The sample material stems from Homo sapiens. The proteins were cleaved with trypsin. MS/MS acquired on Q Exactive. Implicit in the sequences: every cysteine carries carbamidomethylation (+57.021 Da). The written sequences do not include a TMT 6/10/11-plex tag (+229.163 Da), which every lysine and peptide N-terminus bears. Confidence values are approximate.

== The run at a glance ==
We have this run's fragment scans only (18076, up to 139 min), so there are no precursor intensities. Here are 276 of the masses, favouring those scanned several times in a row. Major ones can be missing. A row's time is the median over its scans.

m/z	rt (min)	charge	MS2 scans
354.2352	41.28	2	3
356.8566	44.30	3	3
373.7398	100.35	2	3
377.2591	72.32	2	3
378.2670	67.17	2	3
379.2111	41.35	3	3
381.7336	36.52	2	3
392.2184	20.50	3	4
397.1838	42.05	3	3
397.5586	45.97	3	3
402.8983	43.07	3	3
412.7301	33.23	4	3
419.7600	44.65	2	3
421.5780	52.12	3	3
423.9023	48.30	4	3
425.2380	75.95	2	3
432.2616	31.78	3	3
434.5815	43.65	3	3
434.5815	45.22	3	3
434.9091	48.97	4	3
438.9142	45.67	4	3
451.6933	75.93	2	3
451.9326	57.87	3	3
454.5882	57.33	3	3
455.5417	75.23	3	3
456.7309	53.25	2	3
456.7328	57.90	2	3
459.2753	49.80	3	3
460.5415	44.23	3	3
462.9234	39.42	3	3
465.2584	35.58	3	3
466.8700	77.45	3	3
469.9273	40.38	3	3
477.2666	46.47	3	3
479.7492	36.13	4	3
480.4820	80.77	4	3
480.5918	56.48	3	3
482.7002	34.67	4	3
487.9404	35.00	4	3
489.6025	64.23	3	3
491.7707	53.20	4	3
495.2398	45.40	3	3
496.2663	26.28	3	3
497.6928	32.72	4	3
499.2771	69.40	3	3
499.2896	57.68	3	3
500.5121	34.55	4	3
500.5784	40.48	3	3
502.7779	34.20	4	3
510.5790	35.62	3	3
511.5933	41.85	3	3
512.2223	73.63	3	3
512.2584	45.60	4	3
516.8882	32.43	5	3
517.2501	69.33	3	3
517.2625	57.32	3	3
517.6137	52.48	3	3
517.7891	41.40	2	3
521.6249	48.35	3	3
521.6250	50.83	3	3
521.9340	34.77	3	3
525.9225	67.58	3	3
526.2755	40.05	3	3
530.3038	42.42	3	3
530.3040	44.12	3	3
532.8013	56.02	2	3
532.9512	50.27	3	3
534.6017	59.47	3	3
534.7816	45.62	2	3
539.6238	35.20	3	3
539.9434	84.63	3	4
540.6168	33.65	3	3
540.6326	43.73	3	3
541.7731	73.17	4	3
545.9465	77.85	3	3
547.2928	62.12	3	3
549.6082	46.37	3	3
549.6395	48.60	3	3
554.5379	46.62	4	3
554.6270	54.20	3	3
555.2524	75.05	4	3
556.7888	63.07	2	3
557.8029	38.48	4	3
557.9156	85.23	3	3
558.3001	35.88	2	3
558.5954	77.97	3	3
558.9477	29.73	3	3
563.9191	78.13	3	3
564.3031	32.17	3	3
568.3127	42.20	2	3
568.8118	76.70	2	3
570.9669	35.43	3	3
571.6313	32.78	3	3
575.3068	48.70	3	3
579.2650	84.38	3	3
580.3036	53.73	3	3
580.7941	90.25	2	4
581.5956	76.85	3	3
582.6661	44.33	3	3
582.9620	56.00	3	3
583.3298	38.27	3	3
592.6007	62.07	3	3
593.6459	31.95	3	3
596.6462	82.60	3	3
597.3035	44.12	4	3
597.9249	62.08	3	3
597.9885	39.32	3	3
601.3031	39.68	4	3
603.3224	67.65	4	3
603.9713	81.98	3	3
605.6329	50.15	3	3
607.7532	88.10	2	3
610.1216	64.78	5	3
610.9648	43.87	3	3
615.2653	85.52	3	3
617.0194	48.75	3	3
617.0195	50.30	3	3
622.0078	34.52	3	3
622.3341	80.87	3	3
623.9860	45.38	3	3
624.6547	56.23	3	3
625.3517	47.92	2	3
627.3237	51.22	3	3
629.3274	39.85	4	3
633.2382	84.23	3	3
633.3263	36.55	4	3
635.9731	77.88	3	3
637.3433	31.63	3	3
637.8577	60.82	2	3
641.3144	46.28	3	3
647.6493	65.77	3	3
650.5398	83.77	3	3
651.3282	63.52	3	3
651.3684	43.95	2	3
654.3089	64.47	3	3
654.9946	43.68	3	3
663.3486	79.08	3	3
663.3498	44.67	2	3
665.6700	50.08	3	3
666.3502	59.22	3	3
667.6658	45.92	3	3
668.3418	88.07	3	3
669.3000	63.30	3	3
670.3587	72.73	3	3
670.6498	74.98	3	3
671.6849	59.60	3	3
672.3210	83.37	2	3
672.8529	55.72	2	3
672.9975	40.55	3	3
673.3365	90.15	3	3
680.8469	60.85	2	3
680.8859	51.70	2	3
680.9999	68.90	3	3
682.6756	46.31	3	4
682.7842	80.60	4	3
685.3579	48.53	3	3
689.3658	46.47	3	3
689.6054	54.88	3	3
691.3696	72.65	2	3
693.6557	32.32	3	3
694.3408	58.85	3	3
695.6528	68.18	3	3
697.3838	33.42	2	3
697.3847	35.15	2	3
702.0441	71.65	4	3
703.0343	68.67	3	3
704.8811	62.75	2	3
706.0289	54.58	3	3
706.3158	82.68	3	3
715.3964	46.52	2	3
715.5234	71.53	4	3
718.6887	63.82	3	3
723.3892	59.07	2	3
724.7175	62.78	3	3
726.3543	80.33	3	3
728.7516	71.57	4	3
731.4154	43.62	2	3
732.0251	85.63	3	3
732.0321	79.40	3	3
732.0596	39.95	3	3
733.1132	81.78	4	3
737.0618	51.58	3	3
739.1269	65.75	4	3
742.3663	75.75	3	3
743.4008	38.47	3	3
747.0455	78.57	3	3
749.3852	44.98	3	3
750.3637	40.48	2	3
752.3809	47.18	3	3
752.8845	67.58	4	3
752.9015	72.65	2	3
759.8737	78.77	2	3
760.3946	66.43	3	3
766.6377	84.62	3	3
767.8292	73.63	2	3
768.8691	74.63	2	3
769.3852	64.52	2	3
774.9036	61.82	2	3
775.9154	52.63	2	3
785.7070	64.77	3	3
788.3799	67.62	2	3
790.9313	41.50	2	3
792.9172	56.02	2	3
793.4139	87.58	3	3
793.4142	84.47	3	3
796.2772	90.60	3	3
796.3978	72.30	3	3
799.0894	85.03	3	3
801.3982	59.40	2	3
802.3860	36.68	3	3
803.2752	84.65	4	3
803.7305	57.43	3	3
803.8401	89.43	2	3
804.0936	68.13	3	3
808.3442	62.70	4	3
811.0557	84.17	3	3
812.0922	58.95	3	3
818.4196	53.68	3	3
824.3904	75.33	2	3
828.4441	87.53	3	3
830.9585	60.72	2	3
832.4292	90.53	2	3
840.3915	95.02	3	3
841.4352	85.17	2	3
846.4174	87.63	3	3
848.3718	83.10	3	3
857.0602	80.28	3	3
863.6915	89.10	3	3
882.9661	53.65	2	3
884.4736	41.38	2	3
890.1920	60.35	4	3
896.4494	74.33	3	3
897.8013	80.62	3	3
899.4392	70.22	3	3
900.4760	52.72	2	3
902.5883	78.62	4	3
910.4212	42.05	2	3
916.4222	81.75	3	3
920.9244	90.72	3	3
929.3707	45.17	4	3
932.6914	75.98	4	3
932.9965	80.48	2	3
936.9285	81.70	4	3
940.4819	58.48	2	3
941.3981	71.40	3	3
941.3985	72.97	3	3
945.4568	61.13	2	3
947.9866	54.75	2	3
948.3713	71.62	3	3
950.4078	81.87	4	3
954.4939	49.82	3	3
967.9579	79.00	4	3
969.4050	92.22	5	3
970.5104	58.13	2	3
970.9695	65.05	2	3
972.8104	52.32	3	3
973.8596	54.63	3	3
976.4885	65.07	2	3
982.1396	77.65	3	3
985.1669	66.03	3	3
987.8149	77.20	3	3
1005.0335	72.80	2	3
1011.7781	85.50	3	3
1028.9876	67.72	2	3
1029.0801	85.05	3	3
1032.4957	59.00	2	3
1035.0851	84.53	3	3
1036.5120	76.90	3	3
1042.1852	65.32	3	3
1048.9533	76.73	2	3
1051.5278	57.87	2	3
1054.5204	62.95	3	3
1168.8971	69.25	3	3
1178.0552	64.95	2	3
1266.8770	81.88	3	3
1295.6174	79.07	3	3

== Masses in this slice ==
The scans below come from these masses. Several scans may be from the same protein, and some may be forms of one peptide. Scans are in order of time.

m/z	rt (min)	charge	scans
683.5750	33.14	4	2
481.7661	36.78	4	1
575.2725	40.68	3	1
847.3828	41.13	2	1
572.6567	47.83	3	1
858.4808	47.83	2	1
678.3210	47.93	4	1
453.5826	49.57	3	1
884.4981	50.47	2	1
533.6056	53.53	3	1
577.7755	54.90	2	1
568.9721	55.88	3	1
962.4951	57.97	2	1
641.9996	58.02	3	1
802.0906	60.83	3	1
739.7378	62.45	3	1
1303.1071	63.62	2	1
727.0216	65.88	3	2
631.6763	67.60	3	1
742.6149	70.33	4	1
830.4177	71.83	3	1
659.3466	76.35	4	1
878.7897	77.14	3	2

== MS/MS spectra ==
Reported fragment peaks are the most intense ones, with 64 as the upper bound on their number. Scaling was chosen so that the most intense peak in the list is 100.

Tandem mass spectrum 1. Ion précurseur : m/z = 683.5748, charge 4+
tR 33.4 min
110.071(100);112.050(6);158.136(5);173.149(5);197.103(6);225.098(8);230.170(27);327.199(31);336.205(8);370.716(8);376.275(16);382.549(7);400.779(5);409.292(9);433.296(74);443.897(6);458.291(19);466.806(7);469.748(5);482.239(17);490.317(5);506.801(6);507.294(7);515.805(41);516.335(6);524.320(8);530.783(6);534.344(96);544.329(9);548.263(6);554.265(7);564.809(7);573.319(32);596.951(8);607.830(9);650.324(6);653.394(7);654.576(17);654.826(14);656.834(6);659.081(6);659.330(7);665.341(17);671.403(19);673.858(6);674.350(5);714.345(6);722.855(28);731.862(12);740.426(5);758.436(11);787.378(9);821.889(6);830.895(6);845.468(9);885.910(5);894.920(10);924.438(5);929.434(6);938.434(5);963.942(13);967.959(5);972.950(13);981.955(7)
First choice: GRKDDDS[+79.9663]DDESQSSHTGK, very strong
Protein: E3 UFM1-protein ligase 1 (UFL1, O94874)
Matched peaks: 110.07 [imm. H], 197.10 [SH-CO internal], 225.10 [SH internal], 230.17 [intact tag], 327.20 [y4-H2O++], 336.21 [y4++], 370.72 [y5-H2O++], 376.28 [y1], 382.55 [b6+++], 400.78 [b3++], 433.30 [y2], 458.29 [b4++], 506.80 [b5-H2O++], 507.29 [b5-NH3++], 515.81 [b5++], 516.34 [y3-H2O], 530.78 [y8++], 534.34 [y3], 564.81 [b6-NH3++], 573.32 [b6++], 607.83 [b7-H3PO4++], 653.39 [y4-H2O], 659.08 [p-H3PO4++++], 659.33 [p-H3PO4++++ isotope], 665.34 [b8-H3PO4++], 671.40 [y4], 722.86 [b9-H3PO4++], 740.43 [y5-H2O], 758.44 [y5], 787.38 [b10-H3PO4++], 830.90 [b11-H3PO4++], 845.47 [y6], 894.92 [b12-H3PO4++], 938.43 [b13-H3PO4++], 981.96 [b14-H3PO4++]

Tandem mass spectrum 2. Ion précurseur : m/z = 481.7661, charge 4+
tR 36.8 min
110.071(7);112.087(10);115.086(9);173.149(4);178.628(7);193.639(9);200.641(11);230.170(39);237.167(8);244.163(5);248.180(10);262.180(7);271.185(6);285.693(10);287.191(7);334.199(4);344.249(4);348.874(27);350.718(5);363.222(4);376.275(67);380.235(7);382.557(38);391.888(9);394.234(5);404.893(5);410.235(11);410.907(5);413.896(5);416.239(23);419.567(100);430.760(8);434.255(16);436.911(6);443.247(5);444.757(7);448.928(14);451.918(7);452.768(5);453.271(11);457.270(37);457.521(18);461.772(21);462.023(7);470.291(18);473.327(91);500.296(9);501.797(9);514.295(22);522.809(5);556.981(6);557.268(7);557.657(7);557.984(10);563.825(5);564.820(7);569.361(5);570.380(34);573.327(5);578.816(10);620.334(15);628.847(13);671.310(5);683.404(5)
First choice: RTVNSTRET[+79.9663]PPK, strong
Protein: Heterochromatin protein 1-binding protein 3 (HP1BP3, Q5SSJ5)
Matched peaks: 112.09 [imm. R-NH3], 193.64 [b1++], 230.17 [intact tag], 237.17 [y2++], 244.16 [b2++], 285.69 [y3++], 348.87 [b7+++], 350.72 [b4++], 376.28 [y1], 391.89 [b8+++], 394.23 [b5++], 444.76 [b6++], 457.27 [p-H3PO4++++], 457.52 [p-H3PO4++++ isotope], 470.29 [b2-NH3], 473.33 [y2], 514.30 [b7-NH3++], 522.81 [b7++], 563.83 [y8-H3PO4++], 569.36 [b3-NH3], 570.38 [y3], 578.82 [b8-NH3++], 628.85 [b9-H3PO4++], 683.40 [b4-NH3]

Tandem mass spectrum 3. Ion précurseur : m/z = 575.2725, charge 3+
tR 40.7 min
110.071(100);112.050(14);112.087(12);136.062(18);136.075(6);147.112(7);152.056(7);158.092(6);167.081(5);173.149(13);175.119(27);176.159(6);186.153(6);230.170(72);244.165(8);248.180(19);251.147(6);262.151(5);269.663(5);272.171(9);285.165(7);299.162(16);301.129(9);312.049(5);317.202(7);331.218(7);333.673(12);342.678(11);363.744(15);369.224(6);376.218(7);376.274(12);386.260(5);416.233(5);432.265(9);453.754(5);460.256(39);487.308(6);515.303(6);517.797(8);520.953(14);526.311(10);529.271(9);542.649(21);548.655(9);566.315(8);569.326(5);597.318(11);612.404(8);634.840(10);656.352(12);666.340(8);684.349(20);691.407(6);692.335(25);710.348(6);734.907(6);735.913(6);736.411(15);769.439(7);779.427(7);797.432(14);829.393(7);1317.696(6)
First choice: TEHSLHYS[+79.9663]PTSR, weak or TEHSLHYSPT[+79.9663]SR, very weak
Too few site-determining ions to place the modification firmly.
Protein: Breast cancer type 2 susceptibility protein (BRCA2, P51587)
Matched peaks for the leading candidate: 110.07 [imm. H], 112.09 [imm. R-NH3], 136.08 [imm. Y], 158.09 [y1-NH3], 175.12 [y1], 230.17 [intact tag], 251.15 [LH internal], 262.15 [y2], 299.16 [b3++], 301.13 [HY internal], 331.22 [b1], 333.67 [b4-H2O++], 342.68 [b4++], 432.27 [a2], 460.26 [b2], 529.27 [y5-H3PO4], 569.33 [a3], 597.32 [b3], 656.35 [a4], 666.34 [b4-H2O], 684.35 [b4], 692.34 [y6-H3PO4], 769.44 [a5], 779.43 [b5-H2O], 797.43 [b5], 829.39 [y7-H3PO4]

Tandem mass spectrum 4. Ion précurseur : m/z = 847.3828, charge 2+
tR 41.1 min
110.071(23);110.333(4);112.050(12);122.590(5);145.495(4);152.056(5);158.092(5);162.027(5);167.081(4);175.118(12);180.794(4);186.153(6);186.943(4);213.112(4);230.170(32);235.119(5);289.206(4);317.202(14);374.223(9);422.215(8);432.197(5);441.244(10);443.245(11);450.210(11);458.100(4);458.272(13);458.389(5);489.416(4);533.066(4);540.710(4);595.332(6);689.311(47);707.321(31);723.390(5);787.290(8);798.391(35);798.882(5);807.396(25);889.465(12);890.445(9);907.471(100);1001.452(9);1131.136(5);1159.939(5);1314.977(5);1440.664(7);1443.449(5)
First choice: SGS[+79.9663]MDPSGAHPSVR, very strong
Protein: KH domain-containing, RNA-binding, signal transduction-associated protein 1 (KHDRBS1, Q07666)
Matched peaks: 110.07 [imm. H], 158.09 [y1-NH3], 175.12 [y1], 230.17 [intact tag], 235.12 [HP internal], 289.21 [a1], 317.20 [b1], 374.22 [b2], 441.24 [y4-NH3], 443.25 [b3-H3PO4], 450.21 [PSGAH internal], 458.27 [y4], 595.33 [y5], 689.31 [b5-H3PO4], 723.39 [y7], 787.29 [b5], 798.39 [p-H3PO4++], 889.47 [y9-H2O], 890.45 [y9-NH3], 907.47 [y9], 1001.45 [b9-H3PO4]

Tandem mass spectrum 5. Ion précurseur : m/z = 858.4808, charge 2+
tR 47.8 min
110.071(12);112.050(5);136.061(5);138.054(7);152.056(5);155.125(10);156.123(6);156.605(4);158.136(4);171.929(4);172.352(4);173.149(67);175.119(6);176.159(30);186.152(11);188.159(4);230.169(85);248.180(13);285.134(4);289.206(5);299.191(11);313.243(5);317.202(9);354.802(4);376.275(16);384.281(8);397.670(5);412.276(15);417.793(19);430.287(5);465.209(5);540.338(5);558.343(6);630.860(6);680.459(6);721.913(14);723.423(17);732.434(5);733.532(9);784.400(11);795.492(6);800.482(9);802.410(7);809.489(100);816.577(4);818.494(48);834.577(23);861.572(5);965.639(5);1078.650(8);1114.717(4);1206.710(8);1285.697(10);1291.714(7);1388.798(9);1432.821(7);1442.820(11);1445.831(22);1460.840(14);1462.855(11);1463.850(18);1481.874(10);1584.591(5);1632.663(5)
First choice: S[+79.9663]IQEDTKK, very strong
Protein: EH domain-binding protein 1 (EHBP1, Q8NDI1)
Matched peaks: 230.17 [intact tag], 376.28 [y1], 412.28 [b2-H3PO4], 540.34 [b3-H3PO4], 733.53 [y2], 784.40 [b5-H3PO4], 809.49 [p-H3PO4++], 834.58 [y3], 1078.65 [y5], 1206.71 [y6]

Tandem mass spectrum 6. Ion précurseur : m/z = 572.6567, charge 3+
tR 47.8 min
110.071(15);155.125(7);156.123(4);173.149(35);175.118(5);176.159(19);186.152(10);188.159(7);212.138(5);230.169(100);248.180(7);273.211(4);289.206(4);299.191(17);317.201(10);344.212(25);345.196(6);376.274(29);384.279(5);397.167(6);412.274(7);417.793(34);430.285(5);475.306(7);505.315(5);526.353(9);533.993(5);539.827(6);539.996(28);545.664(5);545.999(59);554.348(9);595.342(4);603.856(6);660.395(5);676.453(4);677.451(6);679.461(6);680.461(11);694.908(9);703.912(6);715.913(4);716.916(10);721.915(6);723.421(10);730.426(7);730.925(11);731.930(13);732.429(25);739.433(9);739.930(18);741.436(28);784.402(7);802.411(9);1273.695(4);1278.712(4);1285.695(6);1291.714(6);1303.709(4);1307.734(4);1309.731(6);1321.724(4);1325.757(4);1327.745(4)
First choice: S[+79.9663]IQEDTKK, very strong
Protein: EH domain-binding protein 1 (EHBP1, Q8NDI1)
Matched peaks: 230.17 [intact tag], 376.27 [y1], 397.17 [b1], 412.27 [b2-H3PO4], 417.79 [y3++], 475.31 [y4++], 539.83 [y5++], 540.00 [p-H3PO4+++], 595.34 [y6-NH3++], 603.86 [y6++], 660.40 [y7++], 784.40 [b5-H3PO4]

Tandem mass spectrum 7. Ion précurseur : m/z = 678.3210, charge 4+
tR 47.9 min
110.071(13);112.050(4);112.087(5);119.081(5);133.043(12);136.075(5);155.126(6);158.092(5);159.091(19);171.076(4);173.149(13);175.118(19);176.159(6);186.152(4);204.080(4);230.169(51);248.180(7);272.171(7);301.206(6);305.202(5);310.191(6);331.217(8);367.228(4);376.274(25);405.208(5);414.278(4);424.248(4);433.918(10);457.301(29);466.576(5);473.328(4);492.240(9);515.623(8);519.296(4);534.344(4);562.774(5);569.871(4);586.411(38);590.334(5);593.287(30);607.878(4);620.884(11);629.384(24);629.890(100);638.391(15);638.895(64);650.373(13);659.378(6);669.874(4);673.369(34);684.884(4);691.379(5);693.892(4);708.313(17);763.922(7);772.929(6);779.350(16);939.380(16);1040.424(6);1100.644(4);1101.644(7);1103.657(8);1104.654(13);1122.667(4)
First choice: TRKS[+79.9663]PSSDSWTCADTSTER, strong
Protein: ADP-ribosylation factor GTPase-activating protein 1 (ARFGAP1, Q8N6T3)
Matched peaks: 112.09 [imm. R-NH3], 133.04 [imm. C(cam)], 158.09 [y1-NH3], 159.09 [imm. W], 175.12 [y1], 230.17 [intact tag], 331.22 [b1], 405.21 [y3], 414.28 [b3-NH3++], 457.30 [b4-H3PO4++], 466.58 [b8+++], 492.24 [y4], 593.29 [y5], 650.37 [b8-H3PO4++], 693.89 [b9-H3PO4++], 708.31 [y6], 779.35 [y7], 939.38 [y8], 1040.42 [y9]

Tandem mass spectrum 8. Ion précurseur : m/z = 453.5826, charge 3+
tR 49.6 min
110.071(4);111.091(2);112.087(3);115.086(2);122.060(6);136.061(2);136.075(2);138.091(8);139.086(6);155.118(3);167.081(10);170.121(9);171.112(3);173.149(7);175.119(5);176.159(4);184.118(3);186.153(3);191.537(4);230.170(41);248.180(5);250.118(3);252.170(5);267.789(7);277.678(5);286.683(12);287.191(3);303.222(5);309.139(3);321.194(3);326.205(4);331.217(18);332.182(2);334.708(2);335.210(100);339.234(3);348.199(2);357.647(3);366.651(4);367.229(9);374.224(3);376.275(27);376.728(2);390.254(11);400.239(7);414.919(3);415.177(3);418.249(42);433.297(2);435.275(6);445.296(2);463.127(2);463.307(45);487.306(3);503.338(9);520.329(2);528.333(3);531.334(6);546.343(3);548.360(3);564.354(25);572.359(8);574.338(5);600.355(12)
First choice: TSLS[+79.9663]PTSK, very strong
Protein: EH domain-binding protein 1 (EHBP1, Q8NDI1)
Matched peaks: 230.17 [intact tag], 303.22 [a1], 331.22 [b1], 376.28 [y1], 390.25 [a2], 400.24 [b2-H2O], 418.25 [b2], 445.30 [y2-H2O], 463.31 [y2], 503.34 [a3], 531.33 [b3], 546.34 [y3-H2O], 564.35 [y3], 600.36 [b4-H3PO4]

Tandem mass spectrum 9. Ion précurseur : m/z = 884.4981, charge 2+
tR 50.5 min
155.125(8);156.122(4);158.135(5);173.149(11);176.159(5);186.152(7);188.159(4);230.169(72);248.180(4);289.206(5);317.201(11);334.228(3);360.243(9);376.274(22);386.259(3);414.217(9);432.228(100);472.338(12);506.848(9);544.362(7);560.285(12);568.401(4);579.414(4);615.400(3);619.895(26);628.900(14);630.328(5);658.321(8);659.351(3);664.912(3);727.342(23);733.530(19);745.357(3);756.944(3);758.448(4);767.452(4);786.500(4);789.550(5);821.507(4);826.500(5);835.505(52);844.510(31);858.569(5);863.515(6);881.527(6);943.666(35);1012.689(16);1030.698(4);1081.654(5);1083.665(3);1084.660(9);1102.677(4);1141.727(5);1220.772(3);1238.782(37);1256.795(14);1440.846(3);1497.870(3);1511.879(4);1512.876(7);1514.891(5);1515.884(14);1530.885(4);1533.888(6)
First choice: SDPES[+79.9663]PIKK, very strong
Protein: EH domain-binding protein 1 (EHBP1, Q8NDI1)
Matched peaks: 230.17 [intact tag], 289.21 [a1], 317.20 [b1], 376.27 [y1], 414.22 [b2-H2O], 432.23 [b2], 472.34 [y4++], 506.85 [y5-H3PO4++], 568.40 [PIK internal], 619.90 [y7-H3PO4++], 630.33 [a4], 658.32 [b4], 727.34 [b5-H3PO4], 733.53 [y2], 835.51 [p-H3PO4++], 943.67 [y4], 1012.69 [y5-H3PO4], 1141.73 [y6-H3PO4], 1238.78 [y7-H3PO4]

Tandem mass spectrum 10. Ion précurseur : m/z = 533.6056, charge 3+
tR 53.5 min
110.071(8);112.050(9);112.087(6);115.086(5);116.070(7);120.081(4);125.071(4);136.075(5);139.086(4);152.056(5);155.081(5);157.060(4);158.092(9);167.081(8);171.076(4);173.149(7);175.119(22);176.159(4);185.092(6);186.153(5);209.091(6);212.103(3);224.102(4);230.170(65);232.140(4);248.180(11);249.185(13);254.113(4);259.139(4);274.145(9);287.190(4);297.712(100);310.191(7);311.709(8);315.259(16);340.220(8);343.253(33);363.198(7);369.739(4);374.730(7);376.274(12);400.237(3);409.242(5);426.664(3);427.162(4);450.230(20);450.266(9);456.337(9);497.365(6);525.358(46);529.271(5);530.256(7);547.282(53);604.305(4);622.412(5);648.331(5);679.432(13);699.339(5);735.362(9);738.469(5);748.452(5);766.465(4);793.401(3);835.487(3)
First choice: IIS[+79.9663]PGSSTPSSTR, very strong
Protein: Regulation of nuclear pre-mRNA domain-containing protein 2 (RPRD2, Q5VT52)
Matched peaks: 112.09 [imm. R-NH3], 158.09 [y1-NH3], 175.12 [y1], 230.17 [intact tag], 259.14 [y2-NH3], 274.15 [y5++], 315.26 [a1], 343.25 [b1], 363.20 [y3], 450.23 [y4], 456.34 [b2], 525.36 [b3-H3PO4], 529.27 [y5-H2O], 530.26 [y5-NH3], 547.28 [y5], 622.41 [b4-H3PO4], 648.33 [y6], 679.43 [b5-H3PO4], 735.36 [y7], 766.47 [b6-H3PO4]

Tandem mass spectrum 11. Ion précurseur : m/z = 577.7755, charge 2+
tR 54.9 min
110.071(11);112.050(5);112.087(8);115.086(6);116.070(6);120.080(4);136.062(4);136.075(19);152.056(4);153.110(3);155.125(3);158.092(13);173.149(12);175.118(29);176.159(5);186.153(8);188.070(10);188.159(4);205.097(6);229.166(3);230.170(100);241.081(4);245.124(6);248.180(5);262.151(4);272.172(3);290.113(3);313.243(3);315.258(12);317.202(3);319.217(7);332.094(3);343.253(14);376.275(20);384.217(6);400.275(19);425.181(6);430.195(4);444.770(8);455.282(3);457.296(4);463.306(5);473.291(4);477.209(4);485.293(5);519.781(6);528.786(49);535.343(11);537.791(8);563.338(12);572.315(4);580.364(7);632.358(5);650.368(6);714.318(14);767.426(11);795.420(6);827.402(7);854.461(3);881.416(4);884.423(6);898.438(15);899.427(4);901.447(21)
First choice: LGYS[+79.9663]YSR, strong
Protein: EH domain-binding protein 1 (EHBP1, Q8NDI1)
Matched peaks: 112.09 [imm. R-NH3], 136.08 [imm. Y], 158.09 [y1-NH3], 175.12 [y1], 230.17 [intact tag], 245.12 [y2-NH3], 262.15 [y2], 315.26 [a1], 343.25 [b1], 400.28 [b2], 528.79 [p-H3PO4++], 535.34 [a3], 563.34 [b3], 632.36 [b4-H3PO4], 714.32 [y6-H3PO4], 795.42 [b5-H3PO4]

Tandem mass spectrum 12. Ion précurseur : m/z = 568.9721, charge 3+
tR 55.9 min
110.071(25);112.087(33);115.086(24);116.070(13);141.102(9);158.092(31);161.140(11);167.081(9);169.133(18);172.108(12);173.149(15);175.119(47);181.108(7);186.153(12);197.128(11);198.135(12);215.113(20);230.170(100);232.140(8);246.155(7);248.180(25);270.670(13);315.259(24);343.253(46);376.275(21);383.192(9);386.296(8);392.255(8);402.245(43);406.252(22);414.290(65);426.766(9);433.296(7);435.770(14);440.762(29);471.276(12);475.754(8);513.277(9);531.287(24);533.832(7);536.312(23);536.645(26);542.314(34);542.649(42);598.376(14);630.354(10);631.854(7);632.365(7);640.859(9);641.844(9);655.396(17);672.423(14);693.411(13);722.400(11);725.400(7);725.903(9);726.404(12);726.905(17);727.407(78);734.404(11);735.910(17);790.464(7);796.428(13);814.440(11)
First choice: LAPSGRS[+79.9663]PVEGLGR, very strong
Protein: U5 small nuclear ribonucleoprotein TSSC4 (TSSC4, Q9Y5U2)
Matched peaks: 112.09 [imm. R-NH3], 158.09 [y1-NH3], 169.13 [PV-CO internal], 175.12 [y1], 197.13 [PV internal], 215.11 [y2-NH3], 230.17 [intact tag], 232.14 [y2], 315.26 [a1], 343.25 [b1], 383.19 [PVEG internal], 386.30 [a2], 402.25 [y4], 406.25 [b6++], 414.29 [b2], 440.76 [b7-H3PO4++], 513.28 [y5-H2O], 531.29 [y5], 536.31 [p-H3PO4+++], 536.65 [p-H3PO4+++ isotope], 598.38 [b4], 630.35 [y6], 631.85 [b11-H3PO4++], 655.40 [b5], 727.41 [y7], 796.43 [y8-H3PO4]

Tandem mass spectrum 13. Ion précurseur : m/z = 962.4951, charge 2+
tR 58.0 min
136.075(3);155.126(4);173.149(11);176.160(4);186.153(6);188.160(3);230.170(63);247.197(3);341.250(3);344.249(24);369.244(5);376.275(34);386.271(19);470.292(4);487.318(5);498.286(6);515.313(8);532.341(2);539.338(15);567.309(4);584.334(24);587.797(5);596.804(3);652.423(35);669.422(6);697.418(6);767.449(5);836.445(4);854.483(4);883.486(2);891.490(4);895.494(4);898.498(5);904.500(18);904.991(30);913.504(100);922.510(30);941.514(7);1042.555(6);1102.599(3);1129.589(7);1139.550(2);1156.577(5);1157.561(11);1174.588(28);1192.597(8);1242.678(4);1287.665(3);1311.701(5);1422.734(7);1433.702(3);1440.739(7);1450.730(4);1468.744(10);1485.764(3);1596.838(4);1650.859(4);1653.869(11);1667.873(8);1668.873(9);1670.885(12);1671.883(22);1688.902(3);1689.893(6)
First choice: RES[+79.9663]LSTSSDLYK, very strong
Protein: Pumilio homolog 2 (PUM2, Q8TB72)
Matched peaks: 136.08 [imm. Y], 230.17 [intact tag], 376.28 [y1], 386.27 [b1], 487.32 [a2], 498.29 [b2-NH3], 515.31 [b2], 539.34 [y2], 584.33 [b3-H3PO4], 587.80 [b9-H3PO4++], 652.42 [y3], 697.42 [b4-H3PO4], 767.45 [y4], 854.48 [y5], 913.50 [p-H3PO4++], 941.51 [y6], 1042.56 [y7], 1129.59 [y8], 1174.59 [b9-H3PO4], 1242.68 [y9], 1287.67 [b10-H3PO4], 1311.70 [y10-H3PO4], 1440.74 [y11-H3PO4], 1450.73 [b11-H3PO4]

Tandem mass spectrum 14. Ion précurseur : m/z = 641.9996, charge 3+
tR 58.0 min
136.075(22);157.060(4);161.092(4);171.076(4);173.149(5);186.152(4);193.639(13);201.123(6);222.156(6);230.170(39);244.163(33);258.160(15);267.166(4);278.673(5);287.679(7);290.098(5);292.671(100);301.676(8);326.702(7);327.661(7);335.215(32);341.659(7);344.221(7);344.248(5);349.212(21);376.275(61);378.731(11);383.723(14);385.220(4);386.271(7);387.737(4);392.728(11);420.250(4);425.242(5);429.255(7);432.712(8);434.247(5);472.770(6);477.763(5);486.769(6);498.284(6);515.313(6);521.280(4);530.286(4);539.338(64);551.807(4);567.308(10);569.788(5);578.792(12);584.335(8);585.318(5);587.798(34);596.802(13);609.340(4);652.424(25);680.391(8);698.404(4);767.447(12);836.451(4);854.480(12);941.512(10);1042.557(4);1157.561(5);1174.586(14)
The same neutral mass as scan 13, at another charge and at about the same time. The peaks in common include scan 13's b2, y1, y2, y3, y4, y5, y6 and y7.
First choice: RES[+79.9663]LSTSSDLYK, strong
Protein: Pumilio homolog 2 (PUM2, Q8TB72)
Matched peaks: 136.08 [imm. Y], 193.64 [b1++], 201.12 [LS internal], 230.17 [intact tag], 258.16 [b2++], 290.10 [SSD internal], 292.67 [b3-H3PO4++], 341.66 [b3++], 349.21 [b4-H3PO4++], 376.28 [y1], 386.27 [b1], 392.73 [b5-H3PO4++], 432.71 [b5-H2O++], 486.77 [b7-H3PO4++], 498.28 [b2-NH3], 515.31 [b2], 530.29 [b8-H3PO4++], 539.34 [y2], 584.34 [b3-H3PO4], 587.80 [b9-H3PO4++], 609.34 [p-H3PO4+++], 652.42 [y3], 767.45 [y4], 854.48 [y5], 941.51 [y6], 1042.56 [y7], 1174.59 [b9-H3PO4]

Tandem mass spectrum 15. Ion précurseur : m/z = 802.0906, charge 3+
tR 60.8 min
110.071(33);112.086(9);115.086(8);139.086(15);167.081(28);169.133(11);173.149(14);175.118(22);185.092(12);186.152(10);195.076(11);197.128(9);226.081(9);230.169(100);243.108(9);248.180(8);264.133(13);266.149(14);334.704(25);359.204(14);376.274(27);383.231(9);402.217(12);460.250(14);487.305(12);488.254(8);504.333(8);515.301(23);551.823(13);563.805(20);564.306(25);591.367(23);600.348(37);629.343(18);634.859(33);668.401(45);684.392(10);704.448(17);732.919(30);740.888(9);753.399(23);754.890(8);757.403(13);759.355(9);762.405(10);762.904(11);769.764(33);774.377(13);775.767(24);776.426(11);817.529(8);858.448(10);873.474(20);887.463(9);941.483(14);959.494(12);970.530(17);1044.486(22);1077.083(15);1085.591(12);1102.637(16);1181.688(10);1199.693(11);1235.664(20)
First choice: EENTAIRT[+79.9663]PEHLISQK, very strong
Protein: Breast cancer type 2 susceptibility protein (BRCA2, P51587)
Matched peaks: 110.07 [imm. H], 112.09 [imm. R-NH3], 230.17 [intact tag], 376.27 [y1], 487.31 [y2-NH3], 488.25 [b2], 504.33 [y2], 563.81 [b8-H3PO4++], 564.31 [b8-H3PO4++ isotope], 591.37 [y3], 704.45 [y4], 774.38 [b5], 817.53 [y5], 887.46 [b6]

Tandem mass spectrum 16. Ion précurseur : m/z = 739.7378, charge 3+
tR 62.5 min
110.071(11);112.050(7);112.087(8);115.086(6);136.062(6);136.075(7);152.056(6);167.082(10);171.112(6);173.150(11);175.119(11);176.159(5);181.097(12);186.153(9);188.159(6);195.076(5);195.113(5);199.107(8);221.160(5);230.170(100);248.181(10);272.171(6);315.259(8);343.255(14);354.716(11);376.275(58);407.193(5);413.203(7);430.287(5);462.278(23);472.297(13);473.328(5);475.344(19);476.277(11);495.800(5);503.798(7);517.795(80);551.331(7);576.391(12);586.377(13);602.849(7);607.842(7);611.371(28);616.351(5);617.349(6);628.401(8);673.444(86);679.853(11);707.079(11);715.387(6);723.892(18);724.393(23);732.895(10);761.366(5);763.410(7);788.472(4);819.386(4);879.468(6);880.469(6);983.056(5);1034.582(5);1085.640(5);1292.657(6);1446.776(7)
First choice: LERPPET[+79.9663]PTVDPTVK, very strong
Protein: Chromodomain-helicase-DNA-binding protein 4 (CHD4, Q14839)
Matched peaks: 112.09 [imm. R-NH3], 171.11 [PT-CO internal], 181.10 [PT-H2O internal], 195.11 [PP internal], 199.11 [PT internal], 230.17 [intact tag], 315.26 [a1], 343.26 [b1], 354.72 [b4-NH3++], 376.28 [y1], 413.20 [PTVD internal], 472.30 [b2], 475.34 [y2], 476.28 [b6++], 517.80 [b7-H3PO4++], 576.39 [y3], 611.37 [b3-NH3], 628.40 [b3], 673.44 [y4], 707.08 [p-H3PO4+++], 723.89 [b11-H3PO4++], 724.39 [b11-H3PO4++ isotope], 788.47 [y5], 1034.58 [b7-H3PO4], 1085.64 [y8], 1446.78 [b11-H3PO4]

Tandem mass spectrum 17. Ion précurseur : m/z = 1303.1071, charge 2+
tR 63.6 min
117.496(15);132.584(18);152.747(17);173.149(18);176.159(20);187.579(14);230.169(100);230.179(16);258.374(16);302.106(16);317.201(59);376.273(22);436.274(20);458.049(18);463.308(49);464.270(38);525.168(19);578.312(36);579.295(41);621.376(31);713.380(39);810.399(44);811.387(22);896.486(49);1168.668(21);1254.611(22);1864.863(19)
First choice: SFNYS[+79.9663]PNSSTSEVSSTSASK, moderate or SFNYSPNS[+79.9663]STSEVSSTSASK, very weak or SFNYSPNSSTS[+79.9663]EVSSTSASK, very weak or SFNYSPNSS[+79.9663]TSEVSSTSASK, very weak
Too few site-determining ions to place the modification firmly.
Protein: Regulation of nuclear pre-mRNA domain-containing protein 2 (RPRD2, Q5VT52)
Matched peaks for the leading candidate: 230.17 [intact tag], 317.20 [b1], 376.27 [y1], 436.27 [a2], 463.31 [y2], 464.27 [b2], 578.31 [b3], 621.38 [y4], 810.40 [b5-H3PO4], 896.49 [y7]

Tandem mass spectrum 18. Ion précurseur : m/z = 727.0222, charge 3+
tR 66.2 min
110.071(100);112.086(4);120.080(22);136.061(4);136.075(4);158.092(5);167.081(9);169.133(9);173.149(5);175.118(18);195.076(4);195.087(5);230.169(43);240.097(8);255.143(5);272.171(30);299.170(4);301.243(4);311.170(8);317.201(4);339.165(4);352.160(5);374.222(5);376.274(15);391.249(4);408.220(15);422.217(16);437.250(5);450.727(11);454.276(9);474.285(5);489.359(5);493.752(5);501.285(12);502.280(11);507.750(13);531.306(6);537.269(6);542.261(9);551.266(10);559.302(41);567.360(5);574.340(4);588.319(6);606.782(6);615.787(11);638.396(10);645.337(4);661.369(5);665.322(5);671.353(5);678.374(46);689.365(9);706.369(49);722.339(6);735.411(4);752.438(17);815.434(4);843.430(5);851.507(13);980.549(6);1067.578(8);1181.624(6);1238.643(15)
First choice: SGQGFHGNSEVNAILS[+79.9663]PR, very strong
Protein: Pumilio homolog 2 (PUM2, Q8TB72)
Matched peaks: 110.07 [imm. H], 112.09 [imm. R-NH3], 120.08 [imm. F], 158.09 [y1-NH3], 175.12 [y1], 195.09 [HG internal], 230.17 [intact tag], 255.14 [y2-NH3], 272.17 [y2], 299.17 [NAI internal], 317.20 [b1], 374.22 [b2], 422.22 [b6++], 450.73 [b7++], 454.28 [y4-H3PO4], 474.29 [a3], 502.28 [b3], 507.75 [b8++], 531.31 [a4], 542.26 [b9-H2O++], 551.27 [b9++], 559.30 [b4], 567.36 [y5-H3PO4], 606.78 [b10-H2O++], 615.79 [b10++], 638.40 [y6-H3PO4], 665.32 [b11++], 678.37 [a5], 706.37 [b5], 722.34 [b12++], 752.44 [y7-H3PO4], 815.43 [a6], 843.43 [b6], 851.51 [y8-H3PO4], 980.55 [y9-H3PO4], 1067.58 [y10-H3PO4], 1181.62 [y11-H3PO4], 1238.64 [y12-H3PO4]

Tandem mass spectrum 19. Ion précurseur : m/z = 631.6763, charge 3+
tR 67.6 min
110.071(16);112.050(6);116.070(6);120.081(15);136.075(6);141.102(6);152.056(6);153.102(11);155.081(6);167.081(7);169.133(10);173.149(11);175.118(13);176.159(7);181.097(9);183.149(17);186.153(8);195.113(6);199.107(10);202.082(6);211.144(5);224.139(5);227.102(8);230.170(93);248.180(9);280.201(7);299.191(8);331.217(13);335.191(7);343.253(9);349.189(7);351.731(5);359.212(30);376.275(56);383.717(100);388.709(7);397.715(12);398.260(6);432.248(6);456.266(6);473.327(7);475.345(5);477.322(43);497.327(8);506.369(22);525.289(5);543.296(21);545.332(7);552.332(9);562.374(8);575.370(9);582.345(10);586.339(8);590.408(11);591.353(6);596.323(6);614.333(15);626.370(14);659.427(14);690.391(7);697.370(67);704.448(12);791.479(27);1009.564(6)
First choice: EPSAT[+79.9663]PPISNLTK, very strong
Protein: CAP-Gly domain-containing linker protein 1 (CLIP1, P30622)
Matched peaks: 230.17 [intact tag], 331.22 [a1], 359.21 [b1], 376.28 [y1], 456.27 [b2], 477.32 [y2], 525.29 [b3-H2O], 543.30 [b3], 586.34 [a4], 590.41 [y3], 591.35 [y9-H3PO4++], 596.32 [b4-H2O], 614.33 [b4], 697.37 [b5-H3PO4], 704.45 [y4], 791.48 [y5]

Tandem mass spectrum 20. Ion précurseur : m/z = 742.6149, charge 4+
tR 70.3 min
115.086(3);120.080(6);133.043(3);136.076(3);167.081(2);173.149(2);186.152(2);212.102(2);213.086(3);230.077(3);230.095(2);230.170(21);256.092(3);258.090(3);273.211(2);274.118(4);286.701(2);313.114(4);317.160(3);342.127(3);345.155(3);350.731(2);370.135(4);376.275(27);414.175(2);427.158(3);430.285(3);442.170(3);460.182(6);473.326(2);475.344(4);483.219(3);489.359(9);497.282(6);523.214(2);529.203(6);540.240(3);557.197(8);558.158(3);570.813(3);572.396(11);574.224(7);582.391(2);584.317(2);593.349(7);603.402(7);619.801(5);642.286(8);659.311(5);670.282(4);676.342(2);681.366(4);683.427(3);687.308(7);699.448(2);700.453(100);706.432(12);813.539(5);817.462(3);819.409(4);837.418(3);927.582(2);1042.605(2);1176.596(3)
First choice: RLTGDS[+79.9663]GIELCPCPASGEGEPVK, weak or RLT[+79.9663]GDSGIELCPCPASGEGEPVK, very weak
Too few site-determining ions to place the modification firmly.
Protein: WW domain-binding protein 1 (WBP1, Q96G27), if the peptide is right
Matched peaks for the leading candidate: 133.04 [imm. C(cam)], 230.17 [intact tag], 286.70 [y3++], 376.28 [y1], 475.34 [y2], 570.81 [b9-H3PO4++], 572.40 [y3], 582.39 [b3-H2O], 619.80 [b9++], 676.34 [b10++], 683.43 [y4-H2O]

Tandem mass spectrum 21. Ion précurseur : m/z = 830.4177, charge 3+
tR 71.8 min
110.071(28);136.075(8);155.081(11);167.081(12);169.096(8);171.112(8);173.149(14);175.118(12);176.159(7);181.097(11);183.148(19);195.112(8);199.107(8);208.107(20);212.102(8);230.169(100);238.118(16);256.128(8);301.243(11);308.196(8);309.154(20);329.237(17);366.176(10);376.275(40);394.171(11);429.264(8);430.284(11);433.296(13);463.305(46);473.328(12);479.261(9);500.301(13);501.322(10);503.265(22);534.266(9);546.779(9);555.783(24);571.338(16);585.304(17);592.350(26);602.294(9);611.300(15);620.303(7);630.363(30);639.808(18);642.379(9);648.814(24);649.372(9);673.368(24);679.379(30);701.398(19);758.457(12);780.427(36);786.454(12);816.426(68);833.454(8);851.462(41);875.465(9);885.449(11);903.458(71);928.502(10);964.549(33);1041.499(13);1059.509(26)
First choice: VTAEADSSS[+79.9663]PTGILATSESK, strong or VTAEADSS[+79.9663]SPTGILATSESK, very weak or VTAEADSSSPT[+79.9663]GILATSESK, very weak
Too few site-determining ions to place the modification firmly.
Protein: Shootin-1 (SHTN1, A0MZ66)
Matched peaks for the leading candidate: 171.11 [GI internal], 181.10 [PT-H2O internal], 199.11 [PT internal], 230.17 [intact tag], 238.12 [PTG-H2O internal], 256.13 [PTG internal], 301.24 [a1], 329.24 [b1], 376.28 [y1], 430.28 [b2], 463.31 [y2], 473.33 [a3], 501.32 [b3], 592.35 [y3], 630.36 [b4], 679.38 [y4], 701.40 [b5], 780.43 [y5], 816.43 [b6], 833.45 [y6-H2O], 851.46 [y6], 875.47 [a7], 885.45 [b7-H2O], 903.46 [b7], 964.55 [y7], 1059.51 [b9-H3PO4]

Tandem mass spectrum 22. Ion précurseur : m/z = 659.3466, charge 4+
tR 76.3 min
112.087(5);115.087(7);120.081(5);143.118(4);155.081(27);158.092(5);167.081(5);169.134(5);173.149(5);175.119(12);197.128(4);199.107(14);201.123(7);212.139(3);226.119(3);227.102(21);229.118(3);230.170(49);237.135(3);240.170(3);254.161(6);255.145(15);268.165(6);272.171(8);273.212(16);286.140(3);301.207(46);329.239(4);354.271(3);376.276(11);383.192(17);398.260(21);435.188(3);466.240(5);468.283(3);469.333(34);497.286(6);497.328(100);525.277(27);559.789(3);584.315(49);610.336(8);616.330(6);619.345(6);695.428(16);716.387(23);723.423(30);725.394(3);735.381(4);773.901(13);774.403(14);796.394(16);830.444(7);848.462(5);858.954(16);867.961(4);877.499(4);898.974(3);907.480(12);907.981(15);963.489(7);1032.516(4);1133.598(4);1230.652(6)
First choice: APVPEPGLDLSLS[+79.9663]PRPDSPQPR, strong
Protein: Protein phosphatase 1 regulatory subunit 35 (PPP1R35, Q8TAP8)
Matched peaks: 112.09 [imm. R-NH3], 155.08 [PG internal], 158.09 [y1-NH3], 169.13 [PV-CO internal], 175.12 [y1], 197.13 [PV internal], 199.11 [PE-CO internal], 201.12 [LS internal], 226.12 [PQ internal], 227.10 [PE internal], 229.12 [LD internal], 230.17 [intact tag], 254.16 [y2-H2O], 255.15 [y2-NH3], 268.17 [PGL internal], 272.17 [y2], 273.21 [a1], 286.14 [GLD internal], 301.21 [b1], 383.19 [PGLD internal], 398.26 [b2], 466.24 [PRPD internal], 469.33 [a3], 497.29 [y4], 497.33 [b3], 525.28 [y9++], 559.79 [y10-H3PO4++], 584.32 [y5], 616.33 [y11-H3PO4++], 695.43 [a5], 716.39 [y13-H3PO4++], 723.42 [b5], 773.90 [y14-H3PO4++], 774.40 [y14-H3PO4++ isotope], 796.39 [y7], 830.44 [y15-H3PO4++], 858.95 [y16-H3PO4++], 877.50 [b7], 907.48 [y17-H3PO4++], 907.98 [y17-H3PO4++ isotope], 1032.52 [y9-NH3]

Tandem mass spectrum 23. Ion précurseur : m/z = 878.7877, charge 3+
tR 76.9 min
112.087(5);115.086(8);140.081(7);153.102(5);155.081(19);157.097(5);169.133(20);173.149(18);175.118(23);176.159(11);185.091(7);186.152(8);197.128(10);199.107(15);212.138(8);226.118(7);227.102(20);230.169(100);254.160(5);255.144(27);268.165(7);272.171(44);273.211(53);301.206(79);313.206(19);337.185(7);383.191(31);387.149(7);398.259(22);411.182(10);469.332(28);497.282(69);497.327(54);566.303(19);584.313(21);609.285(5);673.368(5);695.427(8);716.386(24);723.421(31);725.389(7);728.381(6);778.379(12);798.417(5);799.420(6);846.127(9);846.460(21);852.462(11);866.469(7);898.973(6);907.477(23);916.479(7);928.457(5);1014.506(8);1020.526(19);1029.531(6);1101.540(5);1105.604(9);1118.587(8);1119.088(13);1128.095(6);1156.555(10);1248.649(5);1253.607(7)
Same neutral mass as scan 22, in a different charge state. A modification may sit on another residue here, which would move the fragments between the two sites. Recurring here: scan 22's b1, b2, b3, b5, y1, y2 and y4.
First choice: APVPEPGLDLSLSPRPDS[+79.9663]PQPR, strong or APVPEPGLDLSLS[+79.9663]PRPDSPQPR, very weak
Too few site-determining ions to place the modification firmly.
Protein: Protein phosphatase 1 regulatory subunit 35 (PPP1R35, Q8TAP8)
Matched peaks for the leading candidate: 112.09 [imm. R-NH3], 155.08 [PG internal], 157.10 [SP-CO internal], 169.13 [PV-CO internal], 175.12 [y1], 185.09 [SP internal], 197.13 [PV internal], 199.11 [PE-CO internal], 226.12 [PQ internal], 227.10 [PE internal], 230.17 [intact tag], 254.16 [y2-H2O], 255.14 [y2-NH3], 268.17 [PGL internal], 272.17 [y2], 273.21 [a1], 301.21 [b1], 383.19 [PGLD internal], 398.26 [b2], 469.33 [a3], 497.28 [y4], 497.33 [b3], 566.30 [y5-H3PO4], 609.29 [PEPGLD internal], 695.43 [a5], 716.39 [y13-H3PO4++], 723.42 [b5], 778.38 [y7-H3PO4], 846.13 [p-H3PO4+++], 846.46 [p-H3PO4+++ isotope], 907.48 [y17-H3PO4++], 1020.53 [y19-H3PO4++], 1105.60 [b9]

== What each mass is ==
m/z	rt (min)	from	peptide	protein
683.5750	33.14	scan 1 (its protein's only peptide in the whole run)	GRKDDDS[+79.9663]DDESQSSHTGK	UFL1 (rests on one peptide)
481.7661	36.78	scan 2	RTVNSTRET[+79.9663]PPK	HP1BP3
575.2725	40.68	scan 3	TEHSLHYS[+79.9663]PTSR (site uncertain)	BRCA2
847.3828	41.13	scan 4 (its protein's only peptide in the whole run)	SGS[+79.9663]MDPSGAHPSVR	KHDRBS1 (rests on one peptide)
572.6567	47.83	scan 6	S[+79.9663]IQEDTKK	EHBP1
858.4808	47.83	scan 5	S[+79.9663]IQEDTKK	EHBP1
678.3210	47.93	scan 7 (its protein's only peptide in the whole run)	TRKS[+79.9663]PSSDSWTCADTSTER	ARFGAP1 (rests on one peptide)
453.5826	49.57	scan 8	TSLS[+79.9663]PTSK	EHBP1
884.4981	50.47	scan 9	SDPES[+79.9663]PIKK	EHBP1
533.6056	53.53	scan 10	IIS[+79.9663]PGSSTPSSTR	RPRD2
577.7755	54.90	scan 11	LGYS[+79.9663]YSR	EHBP1
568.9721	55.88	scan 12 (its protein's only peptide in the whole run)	LAPSGRS[+79.9663]PVEGLGR	TSSC4 (rests on one peptide)
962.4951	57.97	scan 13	RES[+79.9663]LSTSSDLYK	PUM2
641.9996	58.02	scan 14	RES[+79.9663]LSTSSDLYK	PUM2
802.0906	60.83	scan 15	EENTAIRT[+79.9663]PEHLISQK	BRCA2
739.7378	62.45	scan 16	LERPPET[+79.9663]PTVDPTVK	CHD4
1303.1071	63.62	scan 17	SFNYS[+79.9663]PNSSTSEVSSTSASK (site uncertain)	RPRD2
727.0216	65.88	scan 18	SGQGFHGNSEVNAILS[+79.9663]PR	PUM2
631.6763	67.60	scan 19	EPSAT[+79.9663]PPISNLTK	CLIP1
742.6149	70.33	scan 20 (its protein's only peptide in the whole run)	RLTGDS[+79.9663]GIELCPCPASGEGEPVK (uncertain)	WBP1, if the peptide is right (rests on one peptide)
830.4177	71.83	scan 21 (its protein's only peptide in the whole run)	VTAEADSSS[+79.9663]PTGILATSESK (site uncertain)	SHTN1 (rests on one peptide)
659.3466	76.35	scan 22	APVPEPGLDLSLS[+79.9663]PRPDSPQPR	PPP1R35
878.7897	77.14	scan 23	APVPEPGLDLSLSPRPDS[+79.9663]PQPR (site uncertain)	PPP1R35

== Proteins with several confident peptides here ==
- Scans 3 and 15: 2 peptides of Breast cancer type 2 susceptibility protein (BRCA2, P51587). These scans cover residues 2028-2043 and 2088-2099 of its 3418 residues.
- Scans 5, 6, 8, 9 and 11: 4 peptides of EH domain-binding protein 1 (EHBP1, Q8NDI1). These scans cover residues 747-770 and 1035-1042 of its 1231 residues.
- Scans 10 and 17: 2 peptides of Regulation of nuclear pre-mRNA domain-containing protein 2 (RPRD2, Q5VT52). These scans cover residues 589-608 and 756-768 of its 1461 residues.
- Scans 13, 14 and 18: 2 peptides of Pumilio homolog 2 (PUM2, Q8TB72). These scans cover residues 67-84 and 585-596 of its 1066 residues.